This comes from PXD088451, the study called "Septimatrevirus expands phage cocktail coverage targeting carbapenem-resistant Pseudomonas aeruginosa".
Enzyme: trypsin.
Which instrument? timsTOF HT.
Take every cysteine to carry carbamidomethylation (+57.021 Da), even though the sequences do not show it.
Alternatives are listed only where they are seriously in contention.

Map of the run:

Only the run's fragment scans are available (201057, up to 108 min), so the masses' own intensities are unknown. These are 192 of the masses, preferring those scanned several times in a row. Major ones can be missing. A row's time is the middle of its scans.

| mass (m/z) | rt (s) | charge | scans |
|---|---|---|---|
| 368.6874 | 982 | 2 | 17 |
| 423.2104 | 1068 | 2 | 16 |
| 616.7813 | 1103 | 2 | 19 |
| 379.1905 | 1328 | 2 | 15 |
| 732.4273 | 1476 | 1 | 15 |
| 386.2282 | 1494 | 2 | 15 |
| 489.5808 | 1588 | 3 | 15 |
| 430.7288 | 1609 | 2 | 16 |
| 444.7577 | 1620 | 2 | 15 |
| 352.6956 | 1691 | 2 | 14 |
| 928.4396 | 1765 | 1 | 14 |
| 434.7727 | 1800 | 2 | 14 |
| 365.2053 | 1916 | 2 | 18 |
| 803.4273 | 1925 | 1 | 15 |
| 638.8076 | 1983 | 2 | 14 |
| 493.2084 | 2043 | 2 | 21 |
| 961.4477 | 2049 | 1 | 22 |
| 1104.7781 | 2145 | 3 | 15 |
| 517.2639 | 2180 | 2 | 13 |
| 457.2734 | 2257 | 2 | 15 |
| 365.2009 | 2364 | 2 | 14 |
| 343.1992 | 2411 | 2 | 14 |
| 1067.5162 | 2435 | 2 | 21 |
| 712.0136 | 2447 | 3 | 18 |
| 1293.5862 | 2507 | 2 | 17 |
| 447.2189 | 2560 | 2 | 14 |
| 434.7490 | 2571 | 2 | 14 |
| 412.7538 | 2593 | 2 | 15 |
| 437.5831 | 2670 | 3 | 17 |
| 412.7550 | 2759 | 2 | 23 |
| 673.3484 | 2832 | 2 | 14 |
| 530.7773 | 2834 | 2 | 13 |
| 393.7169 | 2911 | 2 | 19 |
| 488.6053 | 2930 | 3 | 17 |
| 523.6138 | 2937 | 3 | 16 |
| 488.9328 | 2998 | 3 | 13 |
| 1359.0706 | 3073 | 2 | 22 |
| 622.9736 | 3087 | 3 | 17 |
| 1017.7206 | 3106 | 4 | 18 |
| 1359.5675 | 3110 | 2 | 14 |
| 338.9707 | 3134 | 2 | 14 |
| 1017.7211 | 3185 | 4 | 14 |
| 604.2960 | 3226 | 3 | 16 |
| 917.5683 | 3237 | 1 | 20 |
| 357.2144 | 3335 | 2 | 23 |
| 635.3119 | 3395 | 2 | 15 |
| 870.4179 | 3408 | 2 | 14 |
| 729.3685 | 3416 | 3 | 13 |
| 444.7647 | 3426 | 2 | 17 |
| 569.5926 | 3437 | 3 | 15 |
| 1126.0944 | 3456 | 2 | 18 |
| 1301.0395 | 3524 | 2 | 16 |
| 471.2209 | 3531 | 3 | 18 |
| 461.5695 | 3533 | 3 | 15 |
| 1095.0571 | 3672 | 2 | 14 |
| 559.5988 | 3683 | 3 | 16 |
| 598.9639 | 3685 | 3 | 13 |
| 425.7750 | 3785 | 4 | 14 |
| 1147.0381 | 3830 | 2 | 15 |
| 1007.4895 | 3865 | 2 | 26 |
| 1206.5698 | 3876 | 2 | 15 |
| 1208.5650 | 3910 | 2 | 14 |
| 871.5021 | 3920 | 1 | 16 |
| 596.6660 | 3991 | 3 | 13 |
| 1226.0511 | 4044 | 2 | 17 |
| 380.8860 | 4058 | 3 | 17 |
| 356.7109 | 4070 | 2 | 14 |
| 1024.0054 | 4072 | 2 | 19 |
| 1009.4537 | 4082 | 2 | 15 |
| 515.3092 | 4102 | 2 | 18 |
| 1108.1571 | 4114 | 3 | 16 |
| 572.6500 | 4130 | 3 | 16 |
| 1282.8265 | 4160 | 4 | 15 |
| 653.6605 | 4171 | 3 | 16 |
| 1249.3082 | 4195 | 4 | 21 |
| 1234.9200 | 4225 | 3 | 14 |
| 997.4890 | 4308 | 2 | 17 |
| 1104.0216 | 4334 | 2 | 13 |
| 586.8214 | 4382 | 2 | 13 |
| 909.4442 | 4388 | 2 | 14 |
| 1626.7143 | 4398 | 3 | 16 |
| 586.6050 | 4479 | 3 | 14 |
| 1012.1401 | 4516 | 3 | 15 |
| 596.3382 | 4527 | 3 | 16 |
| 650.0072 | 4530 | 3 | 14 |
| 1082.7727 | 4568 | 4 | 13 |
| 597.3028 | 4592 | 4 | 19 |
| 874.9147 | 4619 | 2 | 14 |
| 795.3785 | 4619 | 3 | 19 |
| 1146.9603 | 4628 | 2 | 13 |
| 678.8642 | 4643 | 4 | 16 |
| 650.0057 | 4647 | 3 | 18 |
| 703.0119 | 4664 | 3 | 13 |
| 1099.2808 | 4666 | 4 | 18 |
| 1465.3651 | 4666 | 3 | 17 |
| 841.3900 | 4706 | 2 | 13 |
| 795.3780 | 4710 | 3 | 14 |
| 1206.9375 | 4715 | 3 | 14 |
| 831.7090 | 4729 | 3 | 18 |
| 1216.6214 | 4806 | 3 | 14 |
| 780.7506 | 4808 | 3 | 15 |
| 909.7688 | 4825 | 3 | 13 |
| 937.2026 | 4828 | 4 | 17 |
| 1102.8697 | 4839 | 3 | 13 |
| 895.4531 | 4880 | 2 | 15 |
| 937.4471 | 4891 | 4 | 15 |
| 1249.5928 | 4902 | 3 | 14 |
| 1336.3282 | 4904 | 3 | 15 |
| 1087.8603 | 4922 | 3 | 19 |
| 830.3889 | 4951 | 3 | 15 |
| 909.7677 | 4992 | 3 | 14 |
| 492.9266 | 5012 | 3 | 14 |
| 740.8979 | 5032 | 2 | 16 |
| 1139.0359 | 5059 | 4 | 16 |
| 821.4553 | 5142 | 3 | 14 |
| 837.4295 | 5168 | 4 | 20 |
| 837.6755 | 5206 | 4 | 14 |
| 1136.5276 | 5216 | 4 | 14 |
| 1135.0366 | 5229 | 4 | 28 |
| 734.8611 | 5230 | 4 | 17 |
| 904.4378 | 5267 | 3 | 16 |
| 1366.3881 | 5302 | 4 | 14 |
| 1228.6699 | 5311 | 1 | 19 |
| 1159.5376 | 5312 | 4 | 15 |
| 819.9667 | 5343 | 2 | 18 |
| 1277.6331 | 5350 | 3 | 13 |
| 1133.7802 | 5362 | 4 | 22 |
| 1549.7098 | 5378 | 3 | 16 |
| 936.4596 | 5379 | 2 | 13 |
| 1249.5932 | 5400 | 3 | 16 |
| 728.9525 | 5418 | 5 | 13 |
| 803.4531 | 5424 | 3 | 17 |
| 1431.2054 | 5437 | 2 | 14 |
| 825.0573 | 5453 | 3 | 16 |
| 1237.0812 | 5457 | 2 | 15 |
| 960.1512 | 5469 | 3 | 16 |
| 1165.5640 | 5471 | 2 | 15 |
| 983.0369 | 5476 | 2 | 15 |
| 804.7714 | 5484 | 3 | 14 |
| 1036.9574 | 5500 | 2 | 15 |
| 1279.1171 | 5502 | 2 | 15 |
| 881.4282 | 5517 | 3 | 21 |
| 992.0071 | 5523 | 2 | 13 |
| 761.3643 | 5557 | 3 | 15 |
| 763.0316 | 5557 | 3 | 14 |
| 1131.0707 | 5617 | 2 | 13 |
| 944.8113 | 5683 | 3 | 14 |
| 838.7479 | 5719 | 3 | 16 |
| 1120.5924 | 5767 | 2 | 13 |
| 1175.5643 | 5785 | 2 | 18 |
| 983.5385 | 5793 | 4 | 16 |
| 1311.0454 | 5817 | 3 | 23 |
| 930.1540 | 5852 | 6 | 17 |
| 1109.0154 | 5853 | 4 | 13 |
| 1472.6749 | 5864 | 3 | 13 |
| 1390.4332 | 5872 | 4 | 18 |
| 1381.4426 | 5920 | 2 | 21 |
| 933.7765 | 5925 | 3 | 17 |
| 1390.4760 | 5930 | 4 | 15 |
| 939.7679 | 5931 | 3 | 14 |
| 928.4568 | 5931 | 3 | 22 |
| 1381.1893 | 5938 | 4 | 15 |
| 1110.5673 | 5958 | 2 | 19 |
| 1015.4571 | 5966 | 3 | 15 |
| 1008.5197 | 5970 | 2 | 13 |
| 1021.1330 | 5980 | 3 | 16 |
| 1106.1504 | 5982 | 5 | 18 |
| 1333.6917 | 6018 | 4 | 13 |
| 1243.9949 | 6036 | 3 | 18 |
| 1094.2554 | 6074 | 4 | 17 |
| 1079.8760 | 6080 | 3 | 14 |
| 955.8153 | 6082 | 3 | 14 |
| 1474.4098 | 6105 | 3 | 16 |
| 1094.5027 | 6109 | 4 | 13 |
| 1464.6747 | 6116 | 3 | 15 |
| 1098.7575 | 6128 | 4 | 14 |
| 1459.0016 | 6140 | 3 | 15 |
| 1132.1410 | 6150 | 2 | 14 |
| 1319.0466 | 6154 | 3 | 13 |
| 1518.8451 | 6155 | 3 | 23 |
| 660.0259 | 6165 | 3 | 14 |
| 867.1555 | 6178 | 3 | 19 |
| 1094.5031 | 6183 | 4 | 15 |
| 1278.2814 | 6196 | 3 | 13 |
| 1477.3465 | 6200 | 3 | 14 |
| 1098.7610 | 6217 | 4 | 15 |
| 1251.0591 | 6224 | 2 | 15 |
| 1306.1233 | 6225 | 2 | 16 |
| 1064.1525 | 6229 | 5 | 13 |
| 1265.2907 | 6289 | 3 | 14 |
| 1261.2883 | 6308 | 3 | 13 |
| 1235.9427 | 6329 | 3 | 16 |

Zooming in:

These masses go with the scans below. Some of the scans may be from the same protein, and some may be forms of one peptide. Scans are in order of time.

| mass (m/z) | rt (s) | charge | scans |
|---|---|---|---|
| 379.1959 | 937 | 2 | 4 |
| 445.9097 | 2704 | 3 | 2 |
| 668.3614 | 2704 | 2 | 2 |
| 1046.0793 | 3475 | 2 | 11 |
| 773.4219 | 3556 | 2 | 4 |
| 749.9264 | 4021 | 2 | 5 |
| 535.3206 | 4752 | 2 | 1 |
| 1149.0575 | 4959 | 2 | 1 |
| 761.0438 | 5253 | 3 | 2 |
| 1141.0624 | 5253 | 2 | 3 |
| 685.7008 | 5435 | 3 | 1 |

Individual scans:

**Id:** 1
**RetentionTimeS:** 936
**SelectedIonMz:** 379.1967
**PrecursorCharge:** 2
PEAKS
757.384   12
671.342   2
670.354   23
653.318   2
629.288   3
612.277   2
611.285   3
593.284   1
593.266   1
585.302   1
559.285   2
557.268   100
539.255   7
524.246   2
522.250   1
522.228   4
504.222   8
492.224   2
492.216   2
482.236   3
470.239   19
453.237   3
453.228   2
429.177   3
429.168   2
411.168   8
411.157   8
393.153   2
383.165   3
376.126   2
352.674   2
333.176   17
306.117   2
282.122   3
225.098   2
Suggested sequence: SLSHGEK [confident]
Labelled peaks: 225.098 [int. SH] | 282.122 [int. SHG] | 333.176 [y3] | 470.239 [y4] | 482.236 [b5] | 539.255 [y5-H2O] | 557.268 [y5] | 593.266 [b6-H2O] | 611.285 [b6] | 653.318 [y6-NH3] | 670.354 [y6] | 757.384 [precursor]

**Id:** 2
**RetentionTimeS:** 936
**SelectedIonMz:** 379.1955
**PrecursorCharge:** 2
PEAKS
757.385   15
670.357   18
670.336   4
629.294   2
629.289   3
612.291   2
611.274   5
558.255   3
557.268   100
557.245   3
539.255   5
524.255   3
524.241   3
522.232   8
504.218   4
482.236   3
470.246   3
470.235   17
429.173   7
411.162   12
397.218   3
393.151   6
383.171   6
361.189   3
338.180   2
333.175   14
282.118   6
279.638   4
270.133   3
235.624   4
Same precursor as scan 1 and at about the same time. Recurring here: that scan's b5, b6, y3, y4, y5 and y6.
Suggested sequence: SLSHGEK [confident]
Labelled peaks: 235.624 [y4^2] | 270.133 [y5-H2O^2] | 282.118 [int. SHG] | 333.175 [y3] | 338.180 [int. LSH] | 411.162 [int. SHGE] | 470.235 [y4] | 482.236 [b5] | 539.255 [y5-H2O] | 557.268 [y5] | 611.274 [b6] | 670.357 [y6] | 757.385 [precursor]

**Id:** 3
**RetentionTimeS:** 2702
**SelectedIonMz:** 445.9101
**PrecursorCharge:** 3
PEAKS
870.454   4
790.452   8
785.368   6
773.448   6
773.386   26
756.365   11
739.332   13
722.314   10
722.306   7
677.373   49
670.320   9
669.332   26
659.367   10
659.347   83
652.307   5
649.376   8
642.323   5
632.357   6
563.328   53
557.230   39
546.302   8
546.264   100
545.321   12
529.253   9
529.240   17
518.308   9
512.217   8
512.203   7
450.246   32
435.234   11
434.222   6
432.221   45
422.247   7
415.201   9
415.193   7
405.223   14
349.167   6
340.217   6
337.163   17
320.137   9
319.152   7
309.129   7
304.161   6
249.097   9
Suggested sequence: QHALLNLNQER [confident]
Labelled peaks: 249.097 [b2-NH3] | 304.161 [y2] | 319.152 [b3-H2O] | 320.137 [b3-NH3] | 337.163 [b3] | 415.193 [y3-NH3] | 432.221 [y3] | 435.234 [y7-NH3^2] | 450.246 [b4] | 529.240 [y4-NH3] | 545.321 [b5-H2O] | 546.264 [y4] | 546.302 [b5-NH3] | 563.328 [b5] | 642.323 [y5-NH3] | 649.376 [a6] | 659.347 [y5] | 659.367 [b6-H2O] | 677.373 [b6] | 756.365 [y6-NH3] | 773.386 [y6] | 790.452 [b7]

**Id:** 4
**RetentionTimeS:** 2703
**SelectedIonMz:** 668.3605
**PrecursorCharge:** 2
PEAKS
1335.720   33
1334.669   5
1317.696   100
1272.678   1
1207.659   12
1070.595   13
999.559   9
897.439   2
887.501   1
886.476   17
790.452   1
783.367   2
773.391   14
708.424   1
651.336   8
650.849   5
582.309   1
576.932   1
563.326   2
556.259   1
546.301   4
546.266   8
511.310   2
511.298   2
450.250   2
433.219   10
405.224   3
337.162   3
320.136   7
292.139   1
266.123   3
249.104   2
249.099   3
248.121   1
The same neutral mass as scan 3, at another charge and at about the same time. The peaks in common include scan 3's b3, b4, b5, b7, y4 and y6.
Suggested sequence: QHALLNLNQER [confident]
Labelled peaks: 249.099 [b2-NH3] | 266.123 [b2] | 320.136 [b3-NH3] | 337.162 [b3] | 433.219 [b4-NH3] | 450.250 [b4] | 546.266 [y4] | 546.301 [b5-NH3] | 563.326 [b5] | 773.391 [y6] | 790.452 [b7] | 886.476 [y7] | 999.559 [y8] | 1070.595 [y9] | 1207.659 [y10] | 1335.720 [precursor]

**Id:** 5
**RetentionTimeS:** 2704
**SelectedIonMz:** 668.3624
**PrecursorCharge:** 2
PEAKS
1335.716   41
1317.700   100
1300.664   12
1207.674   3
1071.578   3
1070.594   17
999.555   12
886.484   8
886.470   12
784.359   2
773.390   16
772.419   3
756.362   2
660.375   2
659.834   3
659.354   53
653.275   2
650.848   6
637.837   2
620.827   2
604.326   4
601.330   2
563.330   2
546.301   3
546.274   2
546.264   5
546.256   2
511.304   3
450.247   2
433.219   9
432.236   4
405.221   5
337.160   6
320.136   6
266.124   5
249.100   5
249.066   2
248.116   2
Same neutral mass as scan 3, in a different charge state and at about the same time. Shared peaks include that scan's b3, b4, b5, y4, y5 and y6.
Suggested sequence: QHALLNLNQER [confident]
Labelled peaks: 248.116 [b2-H2O] | 249.100 [b2-NH3] | 266.124 [b2] | 320.136 [b3-NH3] | 337.160 [b3] | 432.236 [b4-H2O] | 433.219 [b4-NH3] | 450.247 [b4] | 546.264 [y4] | 546.301 [b5-NH3] | 563.330 [b5] | 604.326 [y10^2] | 659.354 [y5] | 756.362 [y6-NH3] | 773.390 [y6] | 886.470 [y7] | 886.484 [b8-H2O] | 999.555 [y8] | 1070.594 [y9] | 1207.674 [y10] | 1335.716 [precursor]

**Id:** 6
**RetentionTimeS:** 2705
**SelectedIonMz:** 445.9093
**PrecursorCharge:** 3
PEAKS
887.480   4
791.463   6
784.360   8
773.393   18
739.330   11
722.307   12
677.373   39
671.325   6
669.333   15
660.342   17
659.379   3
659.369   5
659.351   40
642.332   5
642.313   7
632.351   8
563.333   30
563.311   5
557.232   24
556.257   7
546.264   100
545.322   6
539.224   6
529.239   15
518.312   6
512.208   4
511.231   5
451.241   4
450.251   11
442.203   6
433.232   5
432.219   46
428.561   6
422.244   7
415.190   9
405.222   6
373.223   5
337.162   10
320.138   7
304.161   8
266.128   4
The same neutral mass as scan 4, at another charge and at about the same time. The peaks in common include that scan's b2, b3, b4, b5, y4 and y6.
Suggested sequence: QHALLNLNQER [confident]
Labelled peaks: 266.128 [b2] | 304.161 [y2] | 320.138 [b3-NH3] | 337.162 [b3] | 415.190 [y3-NH3] | 432.219 [y3] | 450.251 [b4] | 529.239 [y4-NH3] | 545.322 [b5-H2O] | 546.264 [y4] | 563.333 [b5] | 642.313 [y5-NH3] | 659.351 [y5] | 659.369 [b6-H2O] | 660.342 [b6-NH3] | 677.373 [b6] | 773.393 [y6] | 887.480 [b8-NH3]

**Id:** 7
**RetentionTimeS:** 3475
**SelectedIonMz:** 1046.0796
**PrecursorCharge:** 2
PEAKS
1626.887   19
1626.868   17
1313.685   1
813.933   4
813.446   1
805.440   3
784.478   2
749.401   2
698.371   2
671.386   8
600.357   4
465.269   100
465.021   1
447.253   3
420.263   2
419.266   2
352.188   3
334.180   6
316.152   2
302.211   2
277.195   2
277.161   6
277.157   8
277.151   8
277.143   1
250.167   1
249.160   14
Suggested sequence: unknown

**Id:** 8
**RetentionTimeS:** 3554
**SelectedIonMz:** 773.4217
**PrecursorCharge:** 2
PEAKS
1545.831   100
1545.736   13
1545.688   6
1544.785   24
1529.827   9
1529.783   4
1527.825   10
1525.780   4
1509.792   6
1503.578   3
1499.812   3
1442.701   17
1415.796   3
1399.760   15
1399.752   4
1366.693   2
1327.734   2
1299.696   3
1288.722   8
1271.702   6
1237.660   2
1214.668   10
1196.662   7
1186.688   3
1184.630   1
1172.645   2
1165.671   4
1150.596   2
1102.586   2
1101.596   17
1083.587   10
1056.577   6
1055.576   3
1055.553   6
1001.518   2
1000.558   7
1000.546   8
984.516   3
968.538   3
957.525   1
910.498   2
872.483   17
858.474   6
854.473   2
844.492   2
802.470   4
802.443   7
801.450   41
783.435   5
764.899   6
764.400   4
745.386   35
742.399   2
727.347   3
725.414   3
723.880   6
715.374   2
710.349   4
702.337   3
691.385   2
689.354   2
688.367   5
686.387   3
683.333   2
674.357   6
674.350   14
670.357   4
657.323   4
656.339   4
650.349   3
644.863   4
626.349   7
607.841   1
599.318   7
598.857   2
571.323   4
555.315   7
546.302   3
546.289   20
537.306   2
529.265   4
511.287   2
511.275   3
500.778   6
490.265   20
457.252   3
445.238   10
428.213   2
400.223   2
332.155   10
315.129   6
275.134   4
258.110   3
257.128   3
Suggested sequence: VFKDPTIAQTLGQQ [confident]
Labelled peaks: 258.110 [y2-NH3] | 275.134 [y2] | 315.129 [y3-NH3] | 332.155 [y3] | 428.213 [y4-NH3] | 445.238 [y4] | 490.265 [b4] | 500.778 [b9^2] | 511.287 [int. PTIAQ] | 529.265 [y5-NH3] | 546.289 [y5] | 599.318 [b11-NH3^2] | 607.841 [b11^2] | 650.349 [y12^2] | 656.339 [y6-H2O] | 657.323 [y6-NH3] | 670.357 [b6-H2O] | 674.350 [y6] | 688.367 [b6] | 691.385 [b13-H2O^2] | 715.374 [y13-NH3^2] | 723.880 [y13^2] | 745.386 [y7] | 764.400 [precursor-H2O^2] | 764.899 [precursor-NH3^2] | 783.435 [b7-H2O] | 801.450 [b7] | 844.492 [a8] | 854.473 [b8-H2O] | 858.474 [y8] | 872.483 [b8] | 1000.546 [b9] | 1056.577 [y10] | 1083.587 [b10-H2O] | 1101.596 [b10] | 1186.688 [a11] | 1196.662 [b11-H2O] | 1214.668 [b11] | 1271.702 [b12] | 1299.696 [y12] | 1399.760 [b13] | 1545.831 [precursor]

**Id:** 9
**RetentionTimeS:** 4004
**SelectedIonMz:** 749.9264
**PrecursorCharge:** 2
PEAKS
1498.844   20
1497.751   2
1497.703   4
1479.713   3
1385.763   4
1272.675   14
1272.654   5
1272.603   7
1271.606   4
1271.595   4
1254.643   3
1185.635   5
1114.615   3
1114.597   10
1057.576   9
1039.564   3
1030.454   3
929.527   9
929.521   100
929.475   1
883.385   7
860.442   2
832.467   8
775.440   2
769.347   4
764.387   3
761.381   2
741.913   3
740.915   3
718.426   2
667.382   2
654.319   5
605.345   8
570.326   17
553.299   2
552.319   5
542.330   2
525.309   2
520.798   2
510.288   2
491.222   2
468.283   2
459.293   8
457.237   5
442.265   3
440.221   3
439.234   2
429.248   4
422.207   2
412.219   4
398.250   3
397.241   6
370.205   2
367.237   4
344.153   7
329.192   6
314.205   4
Suggested sequence: LLSAGQPGGLLYGPR [confident]
Labelled peaks: 314.205 [b3] | 329.192 [y3] | 367.237 [b4-H2O] | 442.265 [b5] | 542.330 [a6] | 552.319 [b6-H2O] | 553.299 [b6-NH3] | 570.326 [b6] | 605.345 [y5] | 667.382 [b7] | 718.426 [y6] | 740.915 [precursor-H2O^2] | 764.387 [b9-NH3] | 775.440 [y7] | 832.467 [y8] | 929.521 [y9] | 1057.576 [y10] | 1114.597 [y11] | 1185.635 [y12] | 1254.643 [y13-H2O] | 1272.675 [y13] | 1385.763 [y14] | 1498.844 [precursor]

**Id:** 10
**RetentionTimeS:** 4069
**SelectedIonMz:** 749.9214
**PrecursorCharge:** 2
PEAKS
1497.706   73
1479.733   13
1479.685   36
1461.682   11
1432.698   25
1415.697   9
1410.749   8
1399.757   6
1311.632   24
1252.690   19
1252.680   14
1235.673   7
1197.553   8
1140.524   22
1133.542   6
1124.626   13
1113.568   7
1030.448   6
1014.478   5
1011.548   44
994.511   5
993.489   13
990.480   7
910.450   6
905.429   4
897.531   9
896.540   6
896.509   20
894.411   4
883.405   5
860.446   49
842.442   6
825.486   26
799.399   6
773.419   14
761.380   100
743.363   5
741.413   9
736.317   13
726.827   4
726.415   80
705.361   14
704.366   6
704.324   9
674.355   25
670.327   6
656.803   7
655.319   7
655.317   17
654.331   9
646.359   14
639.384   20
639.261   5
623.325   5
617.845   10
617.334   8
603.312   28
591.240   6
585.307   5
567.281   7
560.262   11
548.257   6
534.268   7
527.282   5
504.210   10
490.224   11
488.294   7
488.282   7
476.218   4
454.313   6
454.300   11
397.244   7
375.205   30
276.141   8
Suggested sequence: VFQLDAVSGQPLPK [confident]
Labelled peaks: 375.205 [b3] | 454.300 [y4] | 488.282 [b4] | 585.307 [b5-H2O] | 603.312 [b5] | 617.845 [y12-H2O^2] | 639.384 [y6] | 646.359 [a6] | 674.355 [b6] | 726.415 [y7] | 741.413 [precursor-NH3^2] | 773.419 [b7] | 825.486 [y8] | 842.442 [b8-H2O] | 860.446 [b8] | 896.509 [y9] | 994.511 [y10-NH3] | 1011.548 [y10] | 1124.626 [y11] | 1235.673 [y12-NH3] | 1252.690 [y12] | 1399.757 [y13]

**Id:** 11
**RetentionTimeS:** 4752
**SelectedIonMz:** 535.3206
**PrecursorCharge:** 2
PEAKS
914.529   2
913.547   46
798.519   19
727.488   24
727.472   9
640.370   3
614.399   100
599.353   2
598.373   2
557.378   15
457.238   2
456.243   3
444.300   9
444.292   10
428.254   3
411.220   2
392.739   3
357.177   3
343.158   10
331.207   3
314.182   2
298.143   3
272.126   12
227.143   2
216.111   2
Suggested sequence: GVDALGLLGVR [confident]
Labelled peaks: 272.126 [b3] | 314.182 [y3-NH3] | 331.207 [y3] | 343.158 [b4] | 357.177 [int. DALG] | 444.292 [y4] | 456.243 [b5] | 557.378 [y5] | 614.399 [y6] | 727.488 [y7] | 798.519 [y8] | 913.547 [y9]

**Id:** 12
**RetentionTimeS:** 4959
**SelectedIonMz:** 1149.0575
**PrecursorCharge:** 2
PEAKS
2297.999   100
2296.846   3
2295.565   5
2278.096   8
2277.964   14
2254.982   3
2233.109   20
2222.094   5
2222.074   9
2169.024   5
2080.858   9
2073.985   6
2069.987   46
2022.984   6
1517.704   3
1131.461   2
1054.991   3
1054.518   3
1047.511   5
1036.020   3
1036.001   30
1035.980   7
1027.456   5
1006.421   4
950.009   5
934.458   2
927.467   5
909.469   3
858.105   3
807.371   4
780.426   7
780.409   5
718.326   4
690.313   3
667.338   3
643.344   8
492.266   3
Suggested sequence: AGVPVQDIEM(ox)WQFHPTGIAGAG [fairly confident]; or AGVPVQDIEMW(ox)QFHPTGIAGAG [doubtful]
Labelled peaks under the best match: 643.344 [y8] | 667.338 [b7] | 780.409 [y9] | 780.426 [b8] | 807.371 [y15-NH3^2] | 909.469 [b9] | 927.467 [y10] | 1047.511 [b19^2] | 1517.704 [b13] | 2022.984 [b18] | 2069.987 [y19] | 2169.024 [y20] | 2222.074 [b21]

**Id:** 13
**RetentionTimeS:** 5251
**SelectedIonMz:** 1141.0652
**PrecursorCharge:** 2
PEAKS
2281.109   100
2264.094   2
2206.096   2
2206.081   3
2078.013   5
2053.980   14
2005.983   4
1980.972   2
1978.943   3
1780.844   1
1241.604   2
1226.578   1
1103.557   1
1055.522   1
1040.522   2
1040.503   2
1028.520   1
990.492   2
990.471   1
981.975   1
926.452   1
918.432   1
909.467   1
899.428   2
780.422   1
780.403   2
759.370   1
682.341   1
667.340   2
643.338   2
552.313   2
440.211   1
Relative to scan 12, this peptide measures about 15.98 Da lighter. Shared peaks include that scan's b7, b8, b9, y8 and y9. Shifted by that mass: scan 12's b21 to 2206.081, y19 to 2053.980.
Suggested sequence: AGVPVQDIEMWQFHPTGIAGAG [confident]
Labelled peaks: 440.211 [int. PVQD] | 552.313 [b6] | 643.338 [y8] | 667.340 [b7] | 682.341 [int. PVQDIE] | 780.403 [y9] | 780.422 [b8] | 909.467 [b9] | 1040.503 [b10] | 1055.522 [y11] | 1103.557 [b21^2] | 1226.578 [b11] | 1241.604 [y12] | 2053.980 [y19] | 2078.013 [b19] | 2206.081 [b21] | 2281.109 [precursor]

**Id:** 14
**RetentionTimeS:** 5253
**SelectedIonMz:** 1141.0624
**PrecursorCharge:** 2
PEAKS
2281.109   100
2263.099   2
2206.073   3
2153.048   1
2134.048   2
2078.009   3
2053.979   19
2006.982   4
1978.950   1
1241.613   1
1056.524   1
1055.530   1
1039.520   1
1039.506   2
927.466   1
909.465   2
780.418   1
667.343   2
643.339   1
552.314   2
Same precursor as scan 13 and at about the same time. Recurring here: scan 13's b8, b9, b19, b21, y8, y11, y12 and y19.
Suggested sequence: AGVPVQDIEMWQFHPTGIAGAG [confident]
Labelled peaks: 552.314 [b6] | 643.339 [y8] | 667.343 [b7] | 780.418 [b8] | 909.465 [b9] | 927.466 [y10] | 1039.506 [b19^2] | 1055.530 [y11] | 1241.613 [y12] | 2006.982 [b18] | 2053.979 [y19] | 2078.009 [b19] | 2153.048 [y20] | 2206.073 [b21] | 2281.109 [precursor]

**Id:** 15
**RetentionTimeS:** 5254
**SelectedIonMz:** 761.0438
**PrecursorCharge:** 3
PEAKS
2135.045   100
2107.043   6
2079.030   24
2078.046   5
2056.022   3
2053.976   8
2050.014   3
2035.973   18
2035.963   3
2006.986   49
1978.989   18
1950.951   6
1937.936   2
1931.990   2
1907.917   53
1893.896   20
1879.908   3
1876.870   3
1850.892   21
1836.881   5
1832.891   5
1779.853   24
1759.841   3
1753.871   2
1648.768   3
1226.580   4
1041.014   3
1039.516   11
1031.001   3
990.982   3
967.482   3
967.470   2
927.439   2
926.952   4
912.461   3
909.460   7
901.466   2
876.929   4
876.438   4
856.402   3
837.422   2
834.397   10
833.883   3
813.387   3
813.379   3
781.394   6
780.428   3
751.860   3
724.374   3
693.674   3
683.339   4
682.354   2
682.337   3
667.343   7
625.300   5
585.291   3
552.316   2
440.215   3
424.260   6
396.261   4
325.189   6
Same neutral mass as scan 14, at another charge and at about the same time. The peaks in common include scan 14's b6, b7, b8, b18, b19^2 and y19.
Suggested sequence: AGVPVQDIEMWQFHPTGIAGAG [confident]
Labelled peaks: 325.189 [b4] | 396.261 [a5] | 424.260 [b5] | 440.215 [int. PVQD] | 552.316 [b6] | 667.343 [b7] | 780.428 [b8] | 856.402 [y16-H2O^2] | 1031.001 [b19-NH3^2] | 1039.516 [b19^2] | 1836.881 [b16] | 1876.870 [b17-NH3] | 1893.896 [b17] | 1978.989 [a18] | 2006.986 [b18] | 2035.973 [y19-H2O] | 2053.976 [y19] | 2107.043 [a20] | 2135.045 [b20]

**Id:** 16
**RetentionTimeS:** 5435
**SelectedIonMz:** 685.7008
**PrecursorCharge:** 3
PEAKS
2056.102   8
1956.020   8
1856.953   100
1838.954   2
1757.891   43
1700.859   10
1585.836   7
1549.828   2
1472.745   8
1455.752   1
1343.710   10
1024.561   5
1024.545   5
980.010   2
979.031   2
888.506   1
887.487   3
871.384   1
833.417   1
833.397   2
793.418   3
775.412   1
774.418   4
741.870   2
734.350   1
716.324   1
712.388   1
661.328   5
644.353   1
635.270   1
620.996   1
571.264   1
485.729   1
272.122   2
Suggested sequence: VVVGDLEGYVHLLSQVDGR [confident]
Labelled peaks: 272.122 [int. VGD] | 661.328 [y6] | 712.388 [b7] | 774.418 [y7] | 793.418 [y14^2] | 887.487 [y8] | 1024.561 [y9] | 1343.710 [y12] | 1472.745 [y13] | 1585.836 [y14] | 1700.859 [y15] | 1757.891 [y16] | 1838.954 [y17-H2O] | 1856.953 [y17] | 1956.020 [y18]

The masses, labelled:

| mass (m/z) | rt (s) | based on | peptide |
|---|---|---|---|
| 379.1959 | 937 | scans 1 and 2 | SLSHGEK |
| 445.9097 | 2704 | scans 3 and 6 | QHALLNLNQER |
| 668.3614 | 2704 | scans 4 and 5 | QHALLNLNQER |
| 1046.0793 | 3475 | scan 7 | unknown |
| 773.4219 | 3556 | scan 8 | VFKDPTIAQTLGQQ |
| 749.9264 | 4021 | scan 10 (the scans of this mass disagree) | VFQLDAVSGQPLPK |
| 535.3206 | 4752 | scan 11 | GVDALGLLGVR |
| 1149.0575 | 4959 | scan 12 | AGVPVQDIEM(ox)WQFHPTGIAGAG (site uncertain) |
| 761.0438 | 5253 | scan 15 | AGVPVQDIEMWQFHPTGIAGAG |
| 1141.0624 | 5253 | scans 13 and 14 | AGVPVQDIEMWQFHPTGIAGAG |
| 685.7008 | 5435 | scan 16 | VVVGDLEGYVHLLSQVDGR |